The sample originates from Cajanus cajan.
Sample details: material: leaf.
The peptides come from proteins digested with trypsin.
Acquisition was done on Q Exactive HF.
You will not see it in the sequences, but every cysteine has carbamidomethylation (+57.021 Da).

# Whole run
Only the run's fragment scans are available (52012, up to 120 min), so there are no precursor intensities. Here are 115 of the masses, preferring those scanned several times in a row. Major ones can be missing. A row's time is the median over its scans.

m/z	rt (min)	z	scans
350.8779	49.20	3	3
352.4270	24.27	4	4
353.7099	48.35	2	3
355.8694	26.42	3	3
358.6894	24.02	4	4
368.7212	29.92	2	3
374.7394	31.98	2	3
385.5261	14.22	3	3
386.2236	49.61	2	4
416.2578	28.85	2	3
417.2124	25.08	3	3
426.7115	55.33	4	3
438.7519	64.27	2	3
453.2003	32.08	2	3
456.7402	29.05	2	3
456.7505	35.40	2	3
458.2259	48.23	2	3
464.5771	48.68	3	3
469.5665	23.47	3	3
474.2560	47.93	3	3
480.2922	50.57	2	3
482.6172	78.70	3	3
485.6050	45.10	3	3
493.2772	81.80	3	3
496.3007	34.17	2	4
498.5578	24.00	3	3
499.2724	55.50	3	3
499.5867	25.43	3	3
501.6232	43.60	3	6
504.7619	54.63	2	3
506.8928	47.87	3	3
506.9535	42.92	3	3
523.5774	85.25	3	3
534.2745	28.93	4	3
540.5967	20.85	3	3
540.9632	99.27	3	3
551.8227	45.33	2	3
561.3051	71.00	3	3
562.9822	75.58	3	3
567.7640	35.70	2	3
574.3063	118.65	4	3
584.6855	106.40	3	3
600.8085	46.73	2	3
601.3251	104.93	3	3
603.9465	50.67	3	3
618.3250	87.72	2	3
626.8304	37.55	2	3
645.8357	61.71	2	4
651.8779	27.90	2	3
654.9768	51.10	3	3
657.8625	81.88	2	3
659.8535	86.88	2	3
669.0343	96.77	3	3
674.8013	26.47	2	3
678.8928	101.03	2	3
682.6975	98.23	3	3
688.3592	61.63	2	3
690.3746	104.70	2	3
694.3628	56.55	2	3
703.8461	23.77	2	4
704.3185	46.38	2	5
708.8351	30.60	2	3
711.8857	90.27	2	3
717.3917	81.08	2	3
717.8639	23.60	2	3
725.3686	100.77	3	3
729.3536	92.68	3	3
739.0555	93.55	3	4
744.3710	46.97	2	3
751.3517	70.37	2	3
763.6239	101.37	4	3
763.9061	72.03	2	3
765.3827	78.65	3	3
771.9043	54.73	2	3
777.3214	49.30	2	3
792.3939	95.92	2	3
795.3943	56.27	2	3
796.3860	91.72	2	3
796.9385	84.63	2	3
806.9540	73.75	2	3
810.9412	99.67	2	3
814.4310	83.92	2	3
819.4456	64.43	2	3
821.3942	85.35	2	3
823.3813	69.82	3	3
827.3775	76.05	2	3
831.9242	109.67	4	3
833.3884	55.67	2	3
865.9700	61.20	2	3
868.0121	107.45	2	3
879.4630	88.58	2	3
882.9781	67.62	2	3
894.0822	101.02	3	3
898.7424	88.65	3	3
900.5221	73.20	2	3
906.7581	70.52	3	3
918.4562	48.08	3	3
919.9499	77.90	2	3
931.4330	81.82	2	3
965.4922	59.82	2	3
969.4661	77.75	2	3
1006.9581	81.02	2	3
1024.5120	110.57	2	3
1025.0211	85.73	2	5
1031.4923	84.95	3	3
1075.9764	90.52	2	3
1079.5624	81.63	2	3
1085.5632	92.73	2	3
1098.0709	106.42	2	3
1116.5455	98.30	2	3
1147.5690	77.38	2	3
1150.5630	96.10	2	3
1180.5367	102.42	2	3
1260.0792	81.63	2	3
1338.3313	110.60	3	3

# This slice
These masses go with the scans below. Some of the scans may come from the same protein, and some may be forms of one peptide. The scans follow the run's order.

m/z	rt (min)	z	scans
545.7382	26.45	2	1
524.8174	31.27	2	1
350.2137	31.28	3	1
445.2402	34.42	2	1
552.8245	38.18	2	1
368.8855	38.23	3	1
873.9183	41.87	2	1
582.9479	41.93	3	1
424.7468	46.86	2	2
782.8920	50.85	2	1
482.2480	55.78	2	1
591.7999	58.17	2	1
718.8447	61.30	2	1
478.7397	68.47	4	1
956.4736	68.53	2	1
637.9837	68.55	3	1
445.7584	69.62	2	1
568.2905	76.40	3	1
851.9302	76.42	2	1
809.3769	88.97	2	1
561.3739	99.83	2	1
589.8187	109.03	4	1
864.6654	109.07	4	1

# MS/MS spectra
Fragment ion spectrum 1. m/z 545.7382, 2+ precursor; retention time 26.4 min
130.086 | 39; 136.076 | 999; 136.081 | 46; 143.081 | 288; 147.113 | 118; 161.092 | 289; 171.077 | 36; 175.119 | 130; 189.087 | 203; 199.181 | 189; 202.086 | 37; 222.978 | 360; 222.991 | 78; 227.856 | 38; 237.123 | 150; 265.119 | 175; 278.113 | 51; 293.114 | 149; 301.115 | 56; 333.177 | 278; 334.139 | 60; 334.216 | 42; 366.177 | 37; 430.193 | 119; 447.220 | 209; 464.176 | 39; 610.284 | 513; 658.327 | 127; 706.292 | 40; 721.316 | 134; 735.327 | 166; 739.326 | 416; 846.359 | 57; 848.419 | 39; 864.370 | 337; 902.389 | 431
Assignments: y1-NH3 = 130.086; imm Y = 136.076; y1 = 147.113; a2 = 161.092; b2-H2O = 171.077; b2 = 189.087; int(TY-CO) = 237.123; int(TY) = 265.119; int(YN) = 278.113; int(YE) = 293.114; int(NGE) = 301.115; y3 = 333.177; b3-H2O = 334.139; y4-NH3 = 430.193; y4 = 447.220; int(EYNG) = 464.176; y5 = 610.284; y6-H2O = 721.316; y6 = 739.326; y7 = 902.389
Proposed sequence: STYEYNGEK
Certainty: firm
From: Aminopeptidase (KK1_040231, A0A151R7C2)

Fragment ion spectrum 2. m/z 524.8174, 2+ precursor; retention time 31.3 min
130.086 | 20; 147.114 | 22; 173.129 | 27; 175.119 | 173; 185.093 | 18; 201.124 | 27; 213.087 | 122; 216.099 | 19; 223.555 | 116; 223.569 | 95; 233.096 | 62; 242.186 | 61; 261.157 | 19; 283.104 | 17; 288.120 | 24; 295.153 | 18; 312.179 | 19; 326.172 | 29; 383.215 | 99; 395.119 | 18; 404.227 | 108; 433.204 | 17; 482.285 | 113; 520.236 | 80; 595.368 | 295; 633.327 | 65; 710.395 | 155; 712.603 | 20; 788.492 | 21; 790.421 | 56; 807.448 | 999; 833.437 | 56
Assignments: y1 = 175.119; int(PD-CO) = 185.093; int(PD) = 213.087; b2 = 242.186; y2-NH3 = 295.153; y2 = 312.179; int(PDL) = 326.172; y3 = 383.215; y7(2+) = 404.227; y4 = 482.285; y5 = 595.368; y6 = 710.395; y7-NH3 = 790.421; y7 = 807.448
Proposed sequence: LKPDLVAHR
Certainty: firm
From: Aminopeptidase (KK1_040231, A0A151R7C2)

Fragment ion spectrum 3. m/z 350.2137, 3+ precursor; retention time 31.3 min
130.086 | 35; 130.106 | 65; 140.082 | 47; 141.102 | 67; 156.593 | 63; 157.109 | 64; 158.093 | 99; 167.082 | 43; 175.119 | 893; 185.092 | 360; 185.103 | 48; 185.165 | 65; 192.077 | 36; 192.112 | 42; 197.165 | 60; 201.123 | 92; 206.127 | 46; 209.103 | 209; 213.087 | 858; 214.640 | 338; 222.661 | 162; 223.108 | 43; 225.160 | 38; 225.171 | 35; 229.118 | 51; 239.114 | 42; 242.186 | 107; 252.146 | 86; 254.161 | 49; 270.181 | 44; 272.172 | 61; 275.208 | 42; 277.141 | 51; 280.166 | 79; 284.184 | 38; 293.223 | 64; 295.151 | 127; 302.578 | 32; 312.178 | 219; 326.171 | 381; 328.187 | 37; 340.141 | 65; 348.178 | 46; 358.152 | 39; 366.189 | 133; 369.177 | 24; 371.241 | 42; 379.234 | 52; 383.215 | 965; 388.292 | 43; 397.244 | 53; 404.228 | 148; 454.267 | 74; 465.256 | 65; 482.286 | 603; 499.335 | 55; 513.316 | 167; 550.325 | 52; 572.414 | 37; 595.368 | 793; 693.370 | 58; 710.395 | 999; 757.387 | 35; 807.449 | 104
The same neutral mass as scan 2, at another charge and at about the same time. The peaks in common include scan 2's y1, y2, y3, y4, y5, y6, y7 and y7(2+).
Assignments: y2(2+) = 156.593; y1-H2O = 157.109; y1-NH3 = 158.093; y1 = 175.119; int(PD-CO) = 185.092; y3(2+) = 192.112; int(DL-CO) = 201.123; int(AH) = 209.103; int(PD) = 213.087; b2-NH3 = 225.160; int(DL) = 229.118; b2 = 242.186; y2-NH3 = 295.151; y2 = 312.178; int(PDL) = 326.171; int(DLV) = 328.187; y3-NH3 = 366.189; y3 = 383.215; y7(2+) = 404.228; b4 = 454.267; y4-NH3 = 465.256; y4 = 482.286; b5-NH3 = 550.325; y5 = 595.368; y6-NH3 = 693.370; y6 = 710.395; y7 = 807.449
Proposed sequence: LKPDLVAHR
Certainty: firm
From: Aminopeptidase (KK1_040231, A0A151R7C2)

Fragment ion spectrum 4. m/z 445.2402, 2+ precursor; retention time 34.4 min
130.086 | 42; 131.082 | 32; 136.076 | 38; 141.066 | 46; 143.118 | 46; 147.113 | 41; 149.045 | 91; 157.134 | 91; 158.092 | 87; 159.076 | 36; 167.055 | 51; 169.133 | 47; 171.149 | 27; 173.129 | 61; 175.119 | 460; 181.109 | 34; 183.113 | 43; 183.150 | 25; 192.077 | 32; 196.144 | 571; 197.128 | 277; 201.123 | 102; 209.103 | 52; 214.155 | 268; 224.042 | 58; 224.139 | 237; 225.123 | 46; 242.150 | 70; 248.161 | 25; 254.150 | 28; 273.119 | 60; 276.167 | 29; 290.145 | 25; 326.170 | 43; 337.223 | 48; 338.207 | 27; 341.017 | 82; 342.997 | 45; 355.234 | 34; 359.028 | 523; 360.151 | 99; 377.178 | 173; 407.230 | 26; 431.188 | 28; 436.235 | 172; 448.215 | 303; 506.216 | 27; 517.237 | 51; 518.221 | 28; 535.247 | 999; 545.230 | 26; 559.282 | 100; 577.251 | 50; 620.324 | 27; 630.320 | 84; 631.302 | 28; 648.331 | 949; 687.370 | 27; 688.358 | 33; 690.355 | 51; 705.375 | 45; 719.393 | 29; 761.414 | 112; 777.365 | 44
Assignments: int(SA-CO) = 131.082; int(SA-H2O) = 141.066; y1-NH3 = 158.092; int(SA) = 159.076; int(LS-CO) = 173.129; y1 = 175.119; int(LS-H2O) = 183.113; int(LS) = 201.123; a2 = 214.155; b2-H2O = 224.139; b2-NH3 = 225.123; b2 = 242.150; y2-NH3 = 273.119; y2 = 290.145; b3-H2O = 337.223; b3-NH3 = 338.207; b3 = 355.234; y3-NH3 = 360.151; y3 = 377.178; y4-NH3 = 431.188; prec-H2O(2+) = 436.235; y4 = 448.215; y5-H2O = 517.237; y5-NH3 = 518.221; y5 = 535.247; y6-H2O = 630.320; y6-NH3 = 631.302; y6 = 648.331; y7 = 761.414
Proposed sequence: QLLSASDR
Certainty: firm
From: Aminopeptidase (KK1_040231, A0A151R7C2)

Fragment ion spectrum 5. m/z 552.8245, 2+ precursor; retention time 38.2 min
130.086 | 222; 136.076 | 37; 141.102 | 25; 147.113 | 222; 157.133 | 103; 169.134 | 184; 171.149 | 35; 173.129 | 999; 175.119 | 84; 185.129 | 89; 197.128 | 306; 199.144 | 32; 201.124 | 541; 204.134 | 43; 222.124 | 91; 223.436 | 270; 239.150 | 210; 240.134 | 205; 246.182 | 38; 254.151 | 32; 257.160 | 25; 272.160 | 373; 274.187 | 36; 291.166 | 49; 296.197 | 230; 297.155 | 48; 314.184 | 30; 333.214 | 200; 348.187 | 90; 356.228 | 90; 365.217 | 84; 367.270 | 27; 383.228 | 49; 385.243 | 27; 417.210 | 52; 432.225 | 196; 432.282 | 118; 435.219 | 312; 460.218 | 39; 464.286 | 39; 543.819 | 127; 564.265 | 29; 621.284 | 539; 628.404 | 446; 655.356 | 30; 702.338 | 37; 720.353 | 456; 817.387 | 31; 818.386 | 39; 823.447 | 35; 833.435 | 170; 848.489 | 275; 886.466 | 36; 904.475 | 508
Assignments: y1-NH3 = 130.086; imm Y = 136.076; y1 = 147.113; b2-H2O = 239.150; b2-NH3 = 240.134; y2 = 246.182; b2 = 257.160; int(PVV) = 296.197; b3-NH3 = 297.155; b3 = 314.184; y3 = 333.214; int(PVVS) = 383.228; y4 = 432.282; b4-NH3 = 460.218; prec-H2O(2+) = 543.819; y6 = 628.404; b6-H2O = 655.356; y8 = 848.489
Proposed sequence: QKGYPVVSVK
Certainty: firm
From: Aminopeptidase (KK1_040231, A0A151R7C2)
Likely interfering peptide: TVALVGESGSGK, 2+, precursor 552.80. Ions: b2 = 201.124; y2 = 204.134; b3 = 272.160; y3 = 291.166; y4 = 348.187; b4 = 385.243; y5 = 435.219; y6 = 564.265; y7 = 621.284; y8 = 720.353; y9 = 833.435; y10 = 904.475

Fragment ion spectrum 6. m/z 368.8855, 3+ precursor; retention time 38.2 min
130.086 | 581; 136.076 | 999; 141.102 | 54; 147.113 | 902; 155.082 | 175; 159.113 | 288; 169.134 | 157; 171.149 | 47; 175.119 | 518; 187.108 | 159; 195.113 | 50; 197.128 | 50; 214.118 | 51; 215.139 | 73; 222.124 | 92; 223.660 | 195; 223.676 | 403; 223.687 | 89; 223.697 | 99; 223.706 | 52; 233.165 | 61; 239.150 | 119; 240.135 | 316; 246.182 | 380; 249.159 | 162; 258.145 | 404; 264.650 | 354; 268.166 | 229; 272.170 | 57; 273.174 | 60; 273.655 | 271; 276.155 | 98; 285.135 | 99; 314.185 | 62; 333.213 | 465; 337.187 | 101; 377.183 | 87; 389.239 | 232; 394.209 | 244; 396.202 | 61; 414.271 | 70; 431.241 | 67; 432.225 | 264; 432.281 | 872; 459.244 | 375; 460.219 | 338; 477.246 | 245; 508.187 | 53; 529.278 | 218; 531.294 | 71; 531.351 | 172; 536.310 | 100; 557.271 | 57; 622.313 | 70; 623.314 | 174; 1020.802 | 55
Same neutral mass as scan 5, at another charge and at about the same time. Recurring here: that scan's b3, y1, y2, y3 and y4.
Assignments: y1-NH3 = 130.086; imm Y = 136.076; y1 = 147.113; int(VS-CO) = 159.113; int(PV-CO) = 169.134; int(VS) = 187.108; int(PV) = 197.128; b2-H2O = 239.150; b2-NH3 = 240.135; y2 = 246.182; b3 = 314.185; y3 = 333.213; b6(2+) = 337.187; y4-H2O = 414.271; y4 = 432.281; b4-NH3 = 460.219; b4 = 477.246; y5 = 531.351; b5-NH3 = 557.271
Proposed sequence: QKGYPVVSVK
Certainty: firm
From: Aminopeptidase (KK1_040231, A0A151R7C2)

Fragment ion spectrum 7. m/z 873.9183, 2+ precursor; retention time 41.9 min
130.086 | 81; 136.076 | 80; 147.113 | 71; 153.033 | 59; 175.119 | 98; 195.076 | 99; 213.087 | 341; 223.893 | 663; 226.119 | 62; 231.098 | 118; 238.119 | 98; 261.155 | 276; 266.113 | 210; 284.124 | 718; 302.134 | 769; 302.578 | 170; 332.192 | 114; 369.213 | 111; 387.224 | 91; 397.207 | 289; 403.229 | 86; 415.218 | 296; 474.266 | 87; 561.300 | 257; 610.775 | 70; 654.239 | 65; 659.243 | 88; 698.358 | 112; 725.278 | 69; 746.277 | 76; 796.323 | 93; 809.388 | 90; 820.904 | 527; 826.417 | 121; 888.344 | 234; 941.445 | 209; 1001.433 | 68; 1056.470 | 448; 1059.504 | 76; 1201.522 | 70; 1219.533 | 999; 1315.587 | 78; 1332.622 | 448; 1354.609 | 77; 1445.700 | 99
Assignments: y1-NH3 = 130.086; imm Y = 136.076; y1 = 147.113; b2-H2O = 213.087; b2 = 231.098; y2 = 261.155; b3-H2O = 284.124; b3 = 302.134; y3 = 332.192; a4 = 387.224; b4-H2O = 397.207; y4 = 403.229; b4 = 415.218; y5 = 474.266; y6 = 561.300; y7 = 698.358; y8 = 826.417; y9 = 941.445; y10 = 1056.470; y11-H2O = 1201.522; y11 = 1219.533; y12-NH3 = 1315.587; y12 = 1332.622; y13 = 1445.700
Proposed sequence: ETALLYDDQHSAAANK
Certainty: firm
From: Aminopeptidase (KK1_040231, A0A151R7C2)

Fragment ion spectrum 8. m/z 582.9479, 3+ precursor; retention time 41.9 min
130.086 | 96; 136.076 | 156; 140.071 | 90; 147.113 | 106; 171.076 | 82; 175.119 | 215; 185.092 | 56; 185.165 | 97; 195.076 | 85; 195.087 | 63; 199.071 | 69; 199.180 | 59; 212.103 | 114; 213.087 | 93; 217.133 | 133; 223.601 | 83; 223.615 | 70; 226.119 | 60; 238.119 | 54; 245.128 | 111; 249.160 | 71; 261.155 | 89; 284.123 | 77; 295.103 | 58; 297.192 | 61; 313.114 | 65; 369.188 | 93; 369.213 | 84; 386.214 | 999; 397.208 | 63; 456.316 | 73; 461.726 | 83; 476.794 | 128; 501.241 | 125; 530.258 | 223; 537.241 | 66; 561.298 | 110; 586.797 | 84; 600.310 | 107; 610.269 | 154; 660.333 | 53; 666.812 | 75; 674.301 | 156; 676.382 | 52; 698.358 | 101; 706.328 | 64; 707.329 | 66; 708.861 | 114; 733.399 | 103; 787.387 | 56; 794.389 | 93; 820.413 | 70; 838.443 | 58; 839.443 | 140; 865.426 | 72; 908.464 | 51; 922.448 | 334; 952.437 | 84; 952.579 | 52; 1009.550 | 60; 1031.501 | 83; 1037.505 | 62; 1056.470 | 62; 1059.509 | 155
Same neutral mass as scan 7, at another charge and at about the same time. Recurring here: scan 7's y1, y2, y6, y7 and y10.
Assignments: y1-NH3 = 130.086; imm Y = 136.076; y1 = 147.113; b2-H2O = 213.087; y2 = 261.155; b3-H2O = 284.123; b4-H2O = 397.208; y6 = 561.298; y11(2+) = 610.269; y12(2+) = 666.812; y7 = 698.358; y10 = 1056.470
Proposed sequence: ETALLYDDQHSAAANK
Certainty: good
From: Aminopeptidase (KK1_040231, A0A151R7C2)

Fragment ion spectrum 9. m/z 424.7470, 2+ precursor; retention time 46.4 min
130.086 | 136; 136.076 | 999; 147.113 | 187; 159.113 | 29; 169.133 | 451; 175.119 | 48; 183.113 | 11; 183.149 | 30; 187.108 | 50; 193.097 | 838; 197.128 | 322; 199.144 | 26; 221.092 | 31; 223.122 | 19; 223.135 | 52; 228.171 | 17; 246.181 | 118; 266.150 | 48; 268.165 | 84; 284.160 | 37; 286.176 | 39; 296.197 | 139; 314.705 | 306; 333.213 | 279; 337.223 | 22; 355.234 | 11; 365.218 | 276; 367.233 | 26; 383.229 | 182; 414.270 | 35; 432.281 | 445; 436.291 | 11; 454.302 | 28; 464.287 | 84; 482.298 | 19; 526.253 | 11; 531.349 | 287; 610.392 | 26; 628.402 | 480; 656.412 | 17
Compared with scan 5, the neutral mass is about 256.15 Da lighter. Shared peaks include scan 5's y1, y2, y3, y4 and y6.
Assignments: y1-NH3 = 130.086; imm Y = 136.076; y1 = 147.113; int(VS-CO) = 159.113; int(PV-CO) = 169.133; int(VS) = 187.108; a2 = 193.097; int(PV) = 197.128; int(VV) = 199.144; b2 = 221.092; y2-H2O = 228.171; y2 = 246.181; int(VVS-H2O) = 268.165; int(VVS) = 286.176; int(PVV) = 296.197; y6(2+) = 314.705; y3 = 333.213; int(PVVS) = 383.229; y4-H2O = 414.270; y4 = 432.281; int(PVVSV) = 482.298; y5 = 531.349; y6-H2O = 610.392; y6 = 628.402
Proposed sequence: GYPVVSVK
Certainty: firm
From: Aminopeptidase (KK1_040231, A0A151R7C2)

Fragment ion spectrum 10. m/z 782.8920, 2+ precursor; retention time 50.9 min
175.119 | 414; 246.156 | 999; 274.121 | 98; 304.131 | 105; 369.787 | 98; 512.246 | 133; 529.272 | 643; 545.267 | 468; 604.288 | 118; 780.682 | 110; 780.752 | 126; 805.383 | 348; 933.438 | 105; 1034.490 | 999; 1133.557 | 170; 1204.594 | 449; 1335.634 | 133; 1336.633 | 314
Assignments: y1 = 175.119; y2 = 246.156; int(TMA) = 304.131; y5-NH3 = 512.246; y5 = 529.272; y7 = 805.383; y8 = 933.438; y9 = 1034.490; b10 = 1133.557; b11 = 1204.594; y12 = 1335.634
Proposed sequence: KTMAVTQFEPADAR
Certainty: firm
From: Aminopeptidase (KK1_040231, A0A151R7C2)

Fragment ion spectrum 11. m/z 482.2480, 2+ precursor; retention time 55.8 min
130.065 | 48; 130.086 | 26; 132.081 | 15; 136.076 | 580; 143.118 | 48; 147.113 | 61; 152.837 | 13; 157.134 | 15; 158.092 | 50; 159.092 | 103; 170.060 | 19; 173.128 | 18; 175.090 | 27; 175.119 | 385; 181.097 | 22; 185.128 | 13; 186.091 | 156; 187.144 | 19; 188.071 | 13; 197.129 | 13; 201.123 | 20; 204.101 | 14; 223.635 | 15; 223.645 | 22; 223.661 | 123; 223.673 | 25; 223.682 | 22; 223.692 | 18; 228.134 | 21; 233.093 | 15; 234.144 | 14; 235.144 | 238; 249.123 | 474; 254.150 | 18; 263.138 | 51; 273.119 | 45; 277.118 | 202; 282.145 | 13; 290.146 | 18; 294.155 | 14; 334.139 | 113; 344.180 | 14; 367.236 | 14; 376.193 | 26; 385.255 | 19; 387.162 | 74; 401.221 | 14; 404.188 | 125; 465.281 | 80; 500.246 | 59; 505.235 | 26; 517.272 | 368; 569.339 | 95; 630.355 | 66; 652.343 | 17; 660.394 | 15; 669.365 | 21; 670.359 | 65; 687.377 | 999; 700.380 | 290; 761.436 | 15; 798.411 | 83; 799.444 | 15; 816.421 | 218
Assignments: y1-NH3 = 158.092; y1 = 175.119; int(LN) = 228.134; a2 = 249.123; y2-NH3 = 273.119; b2 = 277.118; y2 = 290.146; b3 = 334.139; y3-NH3 = 387.162; y3 = 404.188; y4-NH3 = 500.246; y4 = 517.272; y5 = 630.355; y6-H2O = 669.365; y6 = 687.377; y7-H2O = 798.411; y7 = 816.421
Proposed sequence: FEGILNDR
Certainty: firm
From: Aminopeptidase (KK1_040231, A0A151R7C2)
Likely interfering peptide: YVMSPPIR, 2+, precursor 481.76. Ions: b2 = 263.138; y3 = 385.255; y5 = 569.339; y6 = 700.380; y7 = 799.444

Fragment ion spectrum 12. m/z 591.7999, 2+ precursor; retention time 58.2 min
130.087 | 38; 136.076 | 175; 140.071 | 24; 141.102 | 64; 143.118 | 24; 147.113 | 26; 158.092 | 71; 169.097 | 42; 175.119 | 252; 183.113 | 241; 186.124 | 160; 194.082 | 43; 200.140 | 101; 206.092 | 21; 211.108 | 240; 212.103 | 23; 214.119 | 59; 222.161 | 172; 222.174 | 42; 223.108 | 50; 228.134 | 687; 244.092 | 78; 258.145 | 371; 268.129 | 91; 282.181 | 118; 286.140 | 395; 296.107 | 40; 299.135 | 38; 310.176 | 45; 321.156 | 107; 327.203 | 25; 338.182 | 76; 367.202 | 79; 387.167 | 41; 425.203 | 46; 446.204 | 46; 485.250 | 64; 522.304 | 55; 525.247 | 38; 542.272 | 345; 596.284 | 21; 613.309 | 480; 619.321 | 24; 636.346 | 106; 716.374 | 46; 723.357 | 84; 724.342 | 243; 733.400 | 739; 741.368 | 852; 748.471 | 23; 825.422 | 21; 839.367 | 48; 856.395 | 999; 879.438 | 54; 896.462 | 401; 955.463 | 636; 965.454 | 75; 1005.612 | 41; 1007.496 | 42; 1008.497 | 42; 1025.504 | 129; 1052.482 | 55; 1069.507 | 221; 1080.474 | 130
Assignments: imm Y = 136.076; y1-NH3 = 158.092; y1 = 175.119; int(NV-CO) = 186.124; a2 = 200.140; b2-NH3 = 211.108; int(NV) = 214.119; b2 = 228.134; int(DQ) = 244.092; b3-NH3 = 310.176; y2-NH3 = 321.156; b3 = 327.203; y2 = 338.182; b4-NH3 = 425.203; y3 = 485.250; y4-NH3 = 525.247; y4 = 542.272; y5-NH3 = 596.284; y5 = 613.309; y6-NH3 = 724.342; y6 = 741.368; y7-NH3 = 839.367; y7 = 856.395; y8 = 955.463; y9-NH3 = 1052.482; y9 = 1069.507
Proposed sequence: LNVDQAGFYR
Certainty: firm
From: Aminopeptidase (KK1_040231, A0A151R7C2)

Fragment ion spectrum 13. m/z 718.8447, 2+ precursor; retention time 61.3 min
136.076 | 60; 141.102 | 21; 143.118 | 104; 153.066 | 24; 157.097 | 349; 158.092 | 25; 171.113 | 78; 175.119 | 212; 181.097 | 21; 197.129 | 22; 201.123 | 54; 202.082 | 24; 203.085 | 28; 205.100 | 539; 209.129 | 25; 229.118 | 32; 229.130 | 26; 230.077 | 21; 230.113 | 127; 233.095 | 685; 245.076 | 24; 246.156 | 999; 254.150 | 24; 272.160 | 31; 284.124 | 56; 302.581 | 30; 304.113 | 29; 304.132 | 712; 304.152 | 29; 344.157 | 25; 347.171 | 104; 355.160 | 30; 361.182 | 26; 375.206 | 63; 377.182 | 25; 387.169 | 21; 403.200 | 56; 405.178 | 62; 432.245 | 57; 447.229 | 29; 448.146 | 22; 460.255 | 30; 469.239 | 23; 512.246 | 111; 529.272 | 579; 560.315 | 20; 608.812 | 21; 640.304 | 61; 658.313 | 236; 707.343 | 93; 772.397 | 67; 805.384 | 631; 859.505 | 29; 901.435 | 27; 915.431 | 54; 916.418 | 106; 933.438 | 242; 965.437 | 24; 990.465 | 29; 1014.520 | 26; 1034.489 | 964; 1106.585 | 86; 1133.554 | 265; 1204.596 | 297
Relative to scan 10, this peptide measures about 128.09 Da lighter. The peaks in common include that scan's y1, y2, y5, y7, y8 and y9.
Assignments: int(AV-CO) = 143.118; y1-NH3 = 158.092; int(AV) = 171.113; y1 = 175.119; int(VT) = 201.123; int(MA) = 203.085; a2 = 205.100; y2-NH3 = 229.130; int(TQ) = 230.113; b2 = 233.095; y2 = 246.156; int(AVT-H2O) = 254.150; int(AVT) = 272.160; int(PAD) = 284.124; b3 = 304.132; y3-NH3 = 344.157; int(PADA) = 355.160; y3 = 361.182; a4 = 375.206; int(TQF) = 377.182; int(QFE-H2O) = 387.169; b4 = 403.200; int(QFE) = 405.178; y5-NH3 = 512.246; y5 = 529.272; y6-H2O = 640.304; y6 = 658.313; y7 = 805.384; y8-H2O = 915.431; y8-NH3 = 916.418; y8 = 933.438; y9 = 1034.489; y10 = 1133.554; y11 = 1204.596
Proposed sequence: TMAVTQFEPADAR
Certainty: firm
From: Aminopeptidase (KK1_040231, A0A151R7C2)

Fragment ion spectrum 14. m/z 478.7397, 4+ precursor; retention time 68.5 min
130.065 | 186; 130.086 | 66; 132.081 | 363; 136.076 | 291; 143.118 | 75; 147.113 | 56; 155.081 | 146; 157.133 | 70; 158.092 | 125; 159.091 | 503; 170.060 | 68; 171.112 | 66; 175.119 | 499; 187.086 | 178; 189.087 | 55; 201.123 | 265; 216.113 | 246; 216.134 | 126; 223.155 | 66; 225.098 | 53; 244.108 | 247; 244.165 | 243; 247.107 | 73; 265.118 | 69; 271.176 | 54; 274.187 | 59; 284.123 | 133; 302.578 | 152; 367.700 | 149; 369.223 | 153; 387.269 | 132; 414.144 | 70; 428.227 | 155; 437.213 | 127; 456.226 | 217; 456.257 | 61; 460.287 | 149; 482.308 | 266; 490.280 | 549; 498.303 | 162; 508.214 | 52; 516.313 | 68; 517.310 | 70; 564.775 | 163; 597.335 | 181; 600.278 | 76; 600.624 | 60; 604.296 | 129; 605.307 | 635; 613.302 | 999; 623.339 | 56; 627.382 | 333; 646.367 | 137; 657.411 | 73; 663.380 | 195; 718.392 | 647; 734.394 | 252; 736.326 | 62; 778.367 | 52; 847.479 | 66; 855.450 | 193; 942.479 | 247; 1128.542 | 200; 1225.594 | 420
Assignments: a2 = 143.118; int(PG) = 155.081; y1-NH3 = 158.092; imm W = 159.091; b2 = 171.112; y1 = 175.119; int(GW-CO) = 216.113; int(SK) = 216.134; int(SH) = 225.098; int(GW) = 244.108; y2-NH3 = 271.176; int(PGE) = 284.123; y7(2+) = 428.227; int(HLDA) = 437.213; y4 = 490.280; int(PGESH) = 508.214; y10(2+) = 564.775; y11-H2O(2+) = 604.296; y5 = 605.307; y11(2+) = 613.302; y6 = 718.392; y7 = 855.450; y8 = 942.479; y10 = 1128.542; y11 = 1225.594
Proposed sequence: LGWDSKPGESHLDAMLR
Certainty: firm
From: Aminopeptidase (KK1_040231, A0A151R7C2)

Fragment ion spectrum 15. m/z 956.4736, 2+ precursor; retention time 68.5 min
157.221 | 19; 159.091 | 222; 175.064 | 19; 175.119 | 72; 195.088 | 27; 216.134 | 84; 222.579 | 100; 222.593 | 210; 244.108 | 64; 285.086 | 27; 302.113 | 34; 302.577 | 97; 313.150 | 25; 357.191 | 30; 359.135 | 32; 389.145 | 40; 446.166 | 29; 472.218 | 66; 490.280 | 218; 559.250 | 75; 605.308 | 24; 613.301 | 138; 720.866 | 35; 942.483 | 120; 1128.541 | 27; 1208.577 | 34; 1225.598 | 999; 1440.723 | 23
Same neutral mass as scan 14, in a different charge state and at about the same time. The peaks in common include scan 14's y1, y4, y5, y8, y10, y11 and y11(2+).
Assignments: imm W = 159.091; y1 = 175.119; int(SK) = 216.134; int(GW) = 244.108; int(WD) = 302.113; b3 = 357.191; int(GWD) = 359.135; int(WDS) = 389.145; int(GWDS) = 446.166; b4 = 472.218; y4 = 490.280; b5 = 559.250; y5 = 605.308; y11(2+) = 613.301; y13(2+) = 720.866; y8 = 942.483; y10 = 1128.541; y11-NH3 = 1208.577; y11 = 1225.598; y13 = 1440.723
Proposed sequence: LGWDSKPGESHLDAMLR
Certainty: firm
From: Aminopeptidase (KK1_040231, A0A151R7C2)

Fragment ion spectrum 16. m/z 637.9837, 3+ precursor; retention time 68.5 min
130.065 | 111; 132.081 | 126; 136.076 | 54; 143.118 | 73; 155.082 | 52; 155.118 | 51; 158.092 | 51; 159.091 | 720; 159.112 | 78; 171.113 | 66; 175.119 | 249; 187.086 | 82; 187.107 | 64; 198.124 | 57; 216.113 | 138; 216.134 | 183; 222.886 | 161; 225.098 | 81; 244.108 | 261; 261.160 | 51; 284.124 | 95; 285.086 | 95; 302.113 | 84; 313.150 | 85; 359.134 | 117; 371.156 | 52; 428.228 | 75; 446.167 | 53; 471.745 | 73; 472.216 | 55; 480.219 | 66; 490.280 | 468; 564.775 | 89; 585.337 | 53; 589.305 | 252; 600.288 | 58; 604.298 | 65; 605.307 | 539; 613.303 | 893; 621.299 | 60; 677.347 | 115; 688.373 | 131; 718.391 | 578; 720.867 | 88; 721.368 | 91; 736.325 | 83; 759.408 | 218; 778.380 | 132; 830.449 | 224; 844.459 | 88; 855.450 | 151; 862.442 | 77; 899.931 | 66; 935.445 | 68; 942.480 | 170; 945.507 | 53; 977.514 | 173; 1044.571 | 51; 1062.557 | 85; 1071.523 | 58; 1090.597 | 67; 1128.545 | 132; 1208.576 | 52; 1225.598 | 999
The same neutral mass as scan 14, at another charge and at about the same time. The peaks in common include that scan's y6, y7, y7(2+), y8, y10, y10(2+), y11 and y11(2+).
Assignments: a2 = 143.118; int(PG) = 155.082; y1-NH3 = 158.092; imm W = 159.091; b2 = 171.113; y1 = 175.119; int(SK-H2O) = 198.124; int(GW-CO) = 216.113; int(SK) = 216.134; int(SH) = 225.098; int(GW) = 244.108; int(PGE) = 284.124; int(WD) = 302.113; int(GWD) = 359.134; int(PGES) = 371.156; y7(2+) = 428.228; int(GWDS) = 446.167; y8(2+) = 471.745; b4 = 472.216; y4 = 490.280; y10(2+) = 564.775; y16(3+) = 600.288; y11-H2O(2+) = 604.298; y5 = 605.307; y11(2+) = 613.303; int(PGESHL) = 621.299; y12(2+) = 677.347; y6 = 718.391; y13(2+) = 720.867; y13(2+) isotope = 721.368; y14(2+) = 778.380; y7 = 855.450; y16(2+) = 899.931; y8 = 942.480; y9 = 1071.523; y10 = 1128.545; y11-NH3 = 1208.576; y11 = 1225.598
Proposed sequence: LGWDSKPGESHLDAMLR
Certainty: firm
From: Aminopeptidase (KK1_040231, A0A151R7C2)
Likely interfering peptide: SVLFAAVGTAGQR, 2+, precursor 638.85. Ions: b2 = 187.107; y6 = 589.305; y7 = 688.373; y8 = 759.408; y9 = 830.449; y10 = 977.514; y11 = 1090.597

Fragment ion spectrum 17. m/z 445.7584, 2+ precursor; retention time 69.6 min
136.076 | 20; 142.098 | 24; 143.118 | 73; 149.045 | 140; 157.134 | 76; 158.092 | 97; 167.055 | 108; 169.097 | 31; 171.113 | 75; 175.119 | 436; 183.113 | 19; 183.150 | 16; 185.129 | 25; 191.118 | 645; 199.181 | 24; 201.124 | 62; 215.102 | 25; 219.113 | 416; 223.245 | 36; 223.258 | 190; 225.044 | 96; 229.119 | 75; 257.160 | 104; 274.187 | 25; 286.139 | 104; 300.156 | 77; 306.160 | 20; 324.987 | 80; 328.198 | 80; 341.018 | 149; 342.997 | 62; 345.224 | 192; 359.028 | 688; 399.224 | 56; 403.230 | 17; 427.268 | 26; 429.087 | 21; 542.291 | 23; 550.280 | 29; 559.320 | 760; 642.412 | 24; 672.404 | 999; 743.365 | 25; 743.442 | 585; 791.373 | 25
Assignments: int(VA-CO) = 143.118; int(AL-CO) = 157.134; y1-NH3 = 158.092; int(VA) = 171.113; y1 = 175.119; int(AL) = 185.129; a2 = 191.118; int(LD-CO) = 201.124; int(DV) = 215.102; b2 = 219.113; int(LD) = 229.119; y2-NH3 = 257.160; y2 = 274.187; int(DVA) = 286.139; int(ALD) = 300.156; y3-NH3 = 328.198; y3 = 345.224; int(ALDV) = 399.224; y4-NH3 = 427.268; y5-NH3 = 542.291; y5 = 559.320; y6 = 672.404; y7 = 743.442
Proposed sequence: FALDVAVR
Certainty: firm
From: Aminopeptidase (KK1_040231, A0A151R7C2)

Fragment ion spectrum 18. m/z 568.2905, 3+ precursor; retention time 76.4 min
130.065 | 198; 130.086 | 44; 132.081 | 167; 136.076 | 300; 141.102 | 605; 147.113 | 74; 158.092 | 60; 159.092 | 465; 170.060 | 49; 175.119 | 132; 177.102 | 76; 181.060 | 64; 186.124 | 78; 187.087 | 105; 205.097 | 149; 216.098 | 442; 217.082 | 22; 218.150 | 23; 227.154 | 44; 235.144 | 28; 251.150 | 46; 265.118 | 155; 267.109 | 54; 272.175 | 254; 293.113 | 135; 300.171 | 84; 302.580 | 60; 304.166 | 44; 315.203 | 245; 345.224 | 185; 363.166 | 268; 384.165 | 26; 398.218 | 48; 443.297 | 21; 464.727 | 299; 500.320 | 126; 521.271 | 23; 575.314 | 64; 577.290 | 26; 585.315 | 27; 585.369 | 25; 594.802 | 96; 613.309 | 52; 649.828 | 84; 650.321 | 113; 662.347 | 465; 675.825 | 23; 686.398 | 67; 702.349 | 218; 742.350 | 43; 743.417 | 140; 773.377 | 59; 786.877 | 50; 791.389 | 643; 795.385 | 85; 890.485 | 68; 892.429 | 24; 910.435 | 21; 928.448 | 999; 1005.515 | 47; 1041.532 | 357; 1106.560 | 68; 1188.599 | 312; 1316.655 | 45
Assignments: y1-NH3 = 158.092; imm W = 159.092; y1 = 175.119; int(SQ) = 216.098; int(ES) = 217.082; int(LH) = 251.150; int(HE) = 267.109; a2 = 272.175; b2 = 300.171; y3 = 345.224; int(SQF) = 363.166; int(FLH) = 398.218; y8(2+) = 464.727; y5 = 575.314; y10(2+) = 594.802; y11-H2O(2+) = 649.828; y11-NH3(2+) = 650.321; y6 = 662.347; y12(2+) = 702.349; y7-H2O = 773.377; y13-NH3(2+) = 786.877; y7 = 791.389; y13(2+) = 795.385; y8-H2O = 910.435; y8 = 928.448; y10 = 1188.599; y11 = 1316.655
Proposed sequence: IWSQFLHESTEGLR
Certainty: firm
From: Aminopeptidase (KK1_040231, A0A151R7C2)

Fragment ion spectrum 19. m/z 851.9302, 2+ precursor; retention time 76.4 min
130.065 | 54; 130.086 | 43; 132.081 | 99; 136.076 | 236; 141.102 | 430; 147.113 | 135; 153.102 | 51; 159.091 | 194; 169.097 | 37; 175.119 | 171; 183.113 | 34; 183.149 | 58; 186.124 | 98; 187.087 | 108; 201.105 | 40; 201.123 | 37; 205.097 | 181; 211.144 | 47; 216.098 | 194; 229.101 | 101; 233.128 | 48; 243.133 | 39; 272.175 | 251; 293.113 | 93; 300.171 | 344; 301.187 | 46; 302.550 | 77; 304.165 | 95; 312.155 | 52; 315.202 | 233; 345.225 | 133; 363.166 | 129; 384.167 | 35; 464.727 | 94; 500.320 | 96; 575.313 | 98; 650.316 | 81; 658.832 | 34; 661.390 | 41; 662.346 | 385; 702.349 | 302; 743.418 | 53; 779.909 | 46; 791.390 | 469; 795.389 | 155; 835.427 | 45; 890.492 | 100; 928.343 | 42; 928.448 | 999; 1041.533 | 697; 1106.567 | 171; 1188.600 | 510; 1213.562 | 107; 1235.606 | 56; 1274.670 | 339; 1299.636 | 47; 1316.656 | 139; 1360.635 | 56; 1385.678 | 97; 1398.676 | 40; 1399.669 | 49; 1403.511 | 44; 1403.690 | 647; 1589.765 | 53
Same neutral mass as scan 18, in a different charge state and at about the same time. Recurring here: scan 18's y6, y7, y8, y8(2+), y10, y11, y12(2+) and y13(2+).
Assignments: imm W = 159.091; y1 = 175.119; int(SQ) = 216.098; a2 = 272.175; b2 = 300.171; y3 = 345.225; int(SQF) = 363.166; y8(2+) = 464.727; y5 = 575.313; y11-NH3(2+) = 650.316; y11(2+) = 658.832; y6 = 662.346; y12(2+) = 702.349; y7 = 791.390; y13(2+) = 795.389; y8 = 928.448; y10 = 1188.600; y11-NH3 = 1299.636; y11 = 1316.656; y12-H2O = 1385.678; y12 = 1403.690; y13 = 1589.765
Proposed sequence: IWSQFLHESTEGLR
Certainty: firm
From: Aminopeptidase (KK1_040231, A0A151R7C2)

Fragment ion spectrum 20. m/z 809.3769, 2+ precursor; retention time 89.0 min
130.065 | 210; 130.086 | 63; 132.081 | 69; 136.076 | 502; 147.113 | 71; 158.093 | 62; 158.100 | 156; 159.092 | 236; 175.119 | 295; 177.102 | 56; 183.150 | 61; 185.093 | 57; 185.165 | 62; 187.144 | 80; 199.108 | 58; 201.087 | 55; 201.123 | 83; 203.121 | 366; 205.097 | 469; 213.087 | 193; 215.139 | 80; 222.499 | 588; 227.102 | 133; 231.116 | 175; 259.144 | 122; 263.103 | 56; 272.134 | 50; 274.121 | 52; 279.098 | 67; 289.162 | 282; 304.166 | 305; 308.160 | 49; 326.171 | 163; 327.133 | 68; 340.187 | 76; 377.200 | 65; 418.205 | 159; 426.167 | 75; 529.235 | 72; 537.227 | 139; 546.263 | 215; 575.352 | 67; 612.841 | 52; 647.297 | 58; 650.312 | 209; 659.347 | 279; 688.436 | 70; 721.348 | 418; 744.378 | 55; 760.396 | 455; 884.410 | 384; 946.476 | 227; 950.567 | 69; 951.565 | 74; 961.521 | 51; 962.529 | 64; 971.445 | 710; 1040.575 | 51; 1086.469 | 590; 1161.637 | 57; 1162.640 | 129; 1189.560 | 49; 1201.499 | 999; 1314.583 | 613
Assignments: imm Y = 136.076; y1-NH3 = 158.093; y1 = 175.119; a2 = 177.102; b2 = 205.097; int(LC) = 274.121; b3 = 304.166; y3 = 377.200; y4 = 537.227; b6 = 647.297; y5 = 650.312; y6 = 721.348; y7 = 884.410; y8 = 971.445; y9 = 1086.469; y10 = 1201.499; y11 = 1314.583
Proposed sequence: FGVLDDSYALCMAR
Certainty: firm
From: Aminopeptidase (KK1_040231, A0A151R7C2)
Likely interfering peptide: MVFDYYASGAEDQWTLQENR, 3+, precursor 808.36. Ions: b2 = 231.116; y2 = 289.162; y3 = 418.205; y4 = 546.263; y5 = 659.347; y6 = 760.396; y7 = 946.476; y9 = 1189.560

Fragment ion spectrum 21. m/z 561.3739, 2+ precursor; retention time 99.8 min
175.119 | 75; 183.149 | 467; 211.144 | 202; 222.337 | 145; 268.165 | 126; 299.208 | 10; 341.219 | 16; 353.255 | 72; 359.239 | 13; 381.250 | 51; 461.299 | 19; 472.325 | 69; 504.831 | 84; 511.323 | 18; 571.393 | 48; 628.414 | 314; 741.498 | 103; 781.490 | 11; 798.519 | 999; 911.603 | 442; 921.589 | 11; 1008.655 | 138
Assignments: y1 = 175.119; a2 = 183.149; b2 = 211.144; int(PIG) = 268.165; int(IGLG) = 341.219; a4 = 353.255; y3 = 359.239; b4 = 381.250; y4 = 472.325; y10(2+) = 504.831; y5 = 571.393; y6 = 628.414; y7 = 741.498; y8-NH3 = 781.490; y8 = 798.519; y9 = 911.603; y10 = 1008.655
Proposed sequence: IPIGLGVLAIR
Certainty: firm
From: Aminopeptidase (KK1_040231, A0A151R7C2)

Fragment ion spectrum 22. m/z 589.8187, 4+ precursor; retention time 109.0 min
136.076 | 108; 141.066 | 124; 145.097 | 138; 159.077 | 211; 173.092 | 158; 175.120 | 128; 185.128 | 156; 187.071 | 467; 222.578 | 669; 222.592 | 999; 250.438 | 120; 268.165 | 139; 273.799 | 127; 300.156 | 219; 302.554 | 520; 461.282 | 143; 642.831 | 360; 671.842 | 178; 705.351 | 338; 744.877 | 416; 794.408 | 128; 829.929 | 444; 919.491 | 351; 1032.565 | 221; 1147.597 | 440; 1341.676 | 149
Assignments: int(TA-CO) = 145.097; a2 = 159.077; int(TA) = 173.092; y1 = 175.120; int(AL) = 185.128; b2 = 187.071; b3 = 300.156; y4 = 461.282; y11(2+) = 642.831; y6 = 705.351; y13(2+) = 744.877; y14(2+) = 794.408; y15(2+) = 829.929; y8 = 919.491; y9 = 1032.565; y10 = 1147.597; y12 = 1341.676
Proposed sequence: GEILTALAVFGHDLTLDEASKR
Certainty: firm
From: Aminopeptidase (KK1_040231, A0A151R7C2)

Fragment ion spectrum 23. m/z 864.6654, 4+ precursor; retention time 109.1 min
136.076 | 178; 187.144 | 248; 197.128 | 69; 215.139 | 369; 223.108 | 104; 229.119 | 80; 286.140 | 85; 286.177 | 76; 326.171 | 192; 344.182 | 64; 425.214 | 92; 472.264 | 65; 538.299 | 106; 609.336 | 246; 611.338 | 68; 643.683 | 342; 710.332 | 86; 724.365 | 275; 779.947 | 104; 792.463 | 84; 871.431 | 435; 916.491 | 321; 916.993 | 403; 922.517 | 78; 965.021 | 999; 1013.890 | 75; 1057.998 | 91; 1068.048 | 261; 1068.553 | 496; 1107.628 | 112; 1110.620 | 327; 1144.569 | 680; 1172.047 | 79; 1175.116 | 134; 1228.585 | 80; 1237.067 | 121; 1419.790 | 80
Assignments: imm Y = 136.076; b2 = 229.119; b3 = 286.140; y3 = 425.214; y4 = 538.299; y5 = 609.336; y6 = 724.365; y7 = 871.431; b19(2+) = 1057.998; b11-H2O = 1144.569; b21(2+) = 1172.047; y10 = 1228.585
Proposed sequence: LDGLAESHPIEVEINHACEIDEIFDAISYR
Certainty: good
From: Aminopeptidase (KK1_040231, A0A151R7C2)

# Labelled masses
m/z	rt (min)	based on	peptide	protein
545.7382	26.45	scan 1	STYEYNGEK	Aminopeptidase (A0A151R7C2)
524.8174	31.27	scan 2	LKPDLVAHR	Aminopeptidase (A0A151R7C2)
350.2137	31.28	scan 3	LKPDLVAHR	Aminopeptidase (A0A151R7C2)
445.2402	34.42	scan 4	QLLSASDR	Aminopeptidase (A0A151R7C2)
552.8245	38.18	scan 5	QKGYPVVSVK	Aminopeptidase (A0A151R7C2)
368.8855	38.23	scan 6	QKGYPVVSVK	Aminopeptidase (A0A151R7C2)
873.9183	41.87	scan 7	ETALLYDDQHSAAANK	Aminopeptidase (A0A151R7C2)
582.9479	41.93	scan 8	ETALLYDDQHSAAANK	Aminopeptidase (A0A151R7C2)
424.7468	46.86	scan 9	GYPVVSVK	Aminopeptidase (A0A151R7C2)
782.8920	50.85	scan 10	KTMAVTQFEPADAR	Aminopeptidase (A0A151R7C2)
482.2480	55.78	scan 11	FEGILNDR	Aminopeptidase (A0A151R7C2)
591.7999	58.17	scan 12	LNVDQAGFYR	Aminopeptidase (A0A151R7C2)
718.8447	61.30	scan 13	TMAVTQFEPADAR	Aminopeptidase (A0A151R7C2)
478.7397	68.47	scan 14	LGWDSKPGESHLDAMLR	Aminopeptidase (A0A151R7C2)
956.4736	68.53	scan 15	LGWDSKPGESHLDAMLR	Aminopeptidase (A0A151R7C2)
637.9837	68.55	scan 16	LGWDSKPGESHLDAMLR	Aminopeptidase (A0A151R7C2)
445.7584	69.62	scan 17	FALDVAVR	Aminopeptidase (A0A151R7C2)
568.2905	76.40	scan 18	IWSQFLHESTEGLR	Aminopeptidase (A0A151R7C2)
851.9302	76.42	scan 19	IWSQFLHESTEGLR	Aminopeptidase (A0A151R7C2)
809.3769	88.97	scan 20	FGVLDDSYALCMAR	Aminopeptidase (A0A151R7C2)
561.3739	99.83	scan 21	IPIGLGVLAIR	Aminopeptidase (A0A151R7C2)
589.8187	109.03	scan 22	GEILTALAVFGHDLTLDEASKR	Aminopeptidase (A0A151R7C2)
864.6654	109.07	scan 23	LDGLAESHPIEVEINHACEIDEIFDAISYR	Aminopeptidase (A0A151R7C2)

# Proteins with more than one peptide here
- Scans 1, 2, 3, 4, 5, 6, 7, 8, 9, 10, 11, 12, 13, 14, 15, 16, 17, 18, 19, 20, 21, 22 and 23: 17 peptides of Aminopeptidase (KK1_040231, A0A151R7C2). These scans cover residues 23-31, 96-114, 121-143, 235-242, 283-298, 350-393, 454-463, 532-541, 559-580 and 643-681 of its 873 residues.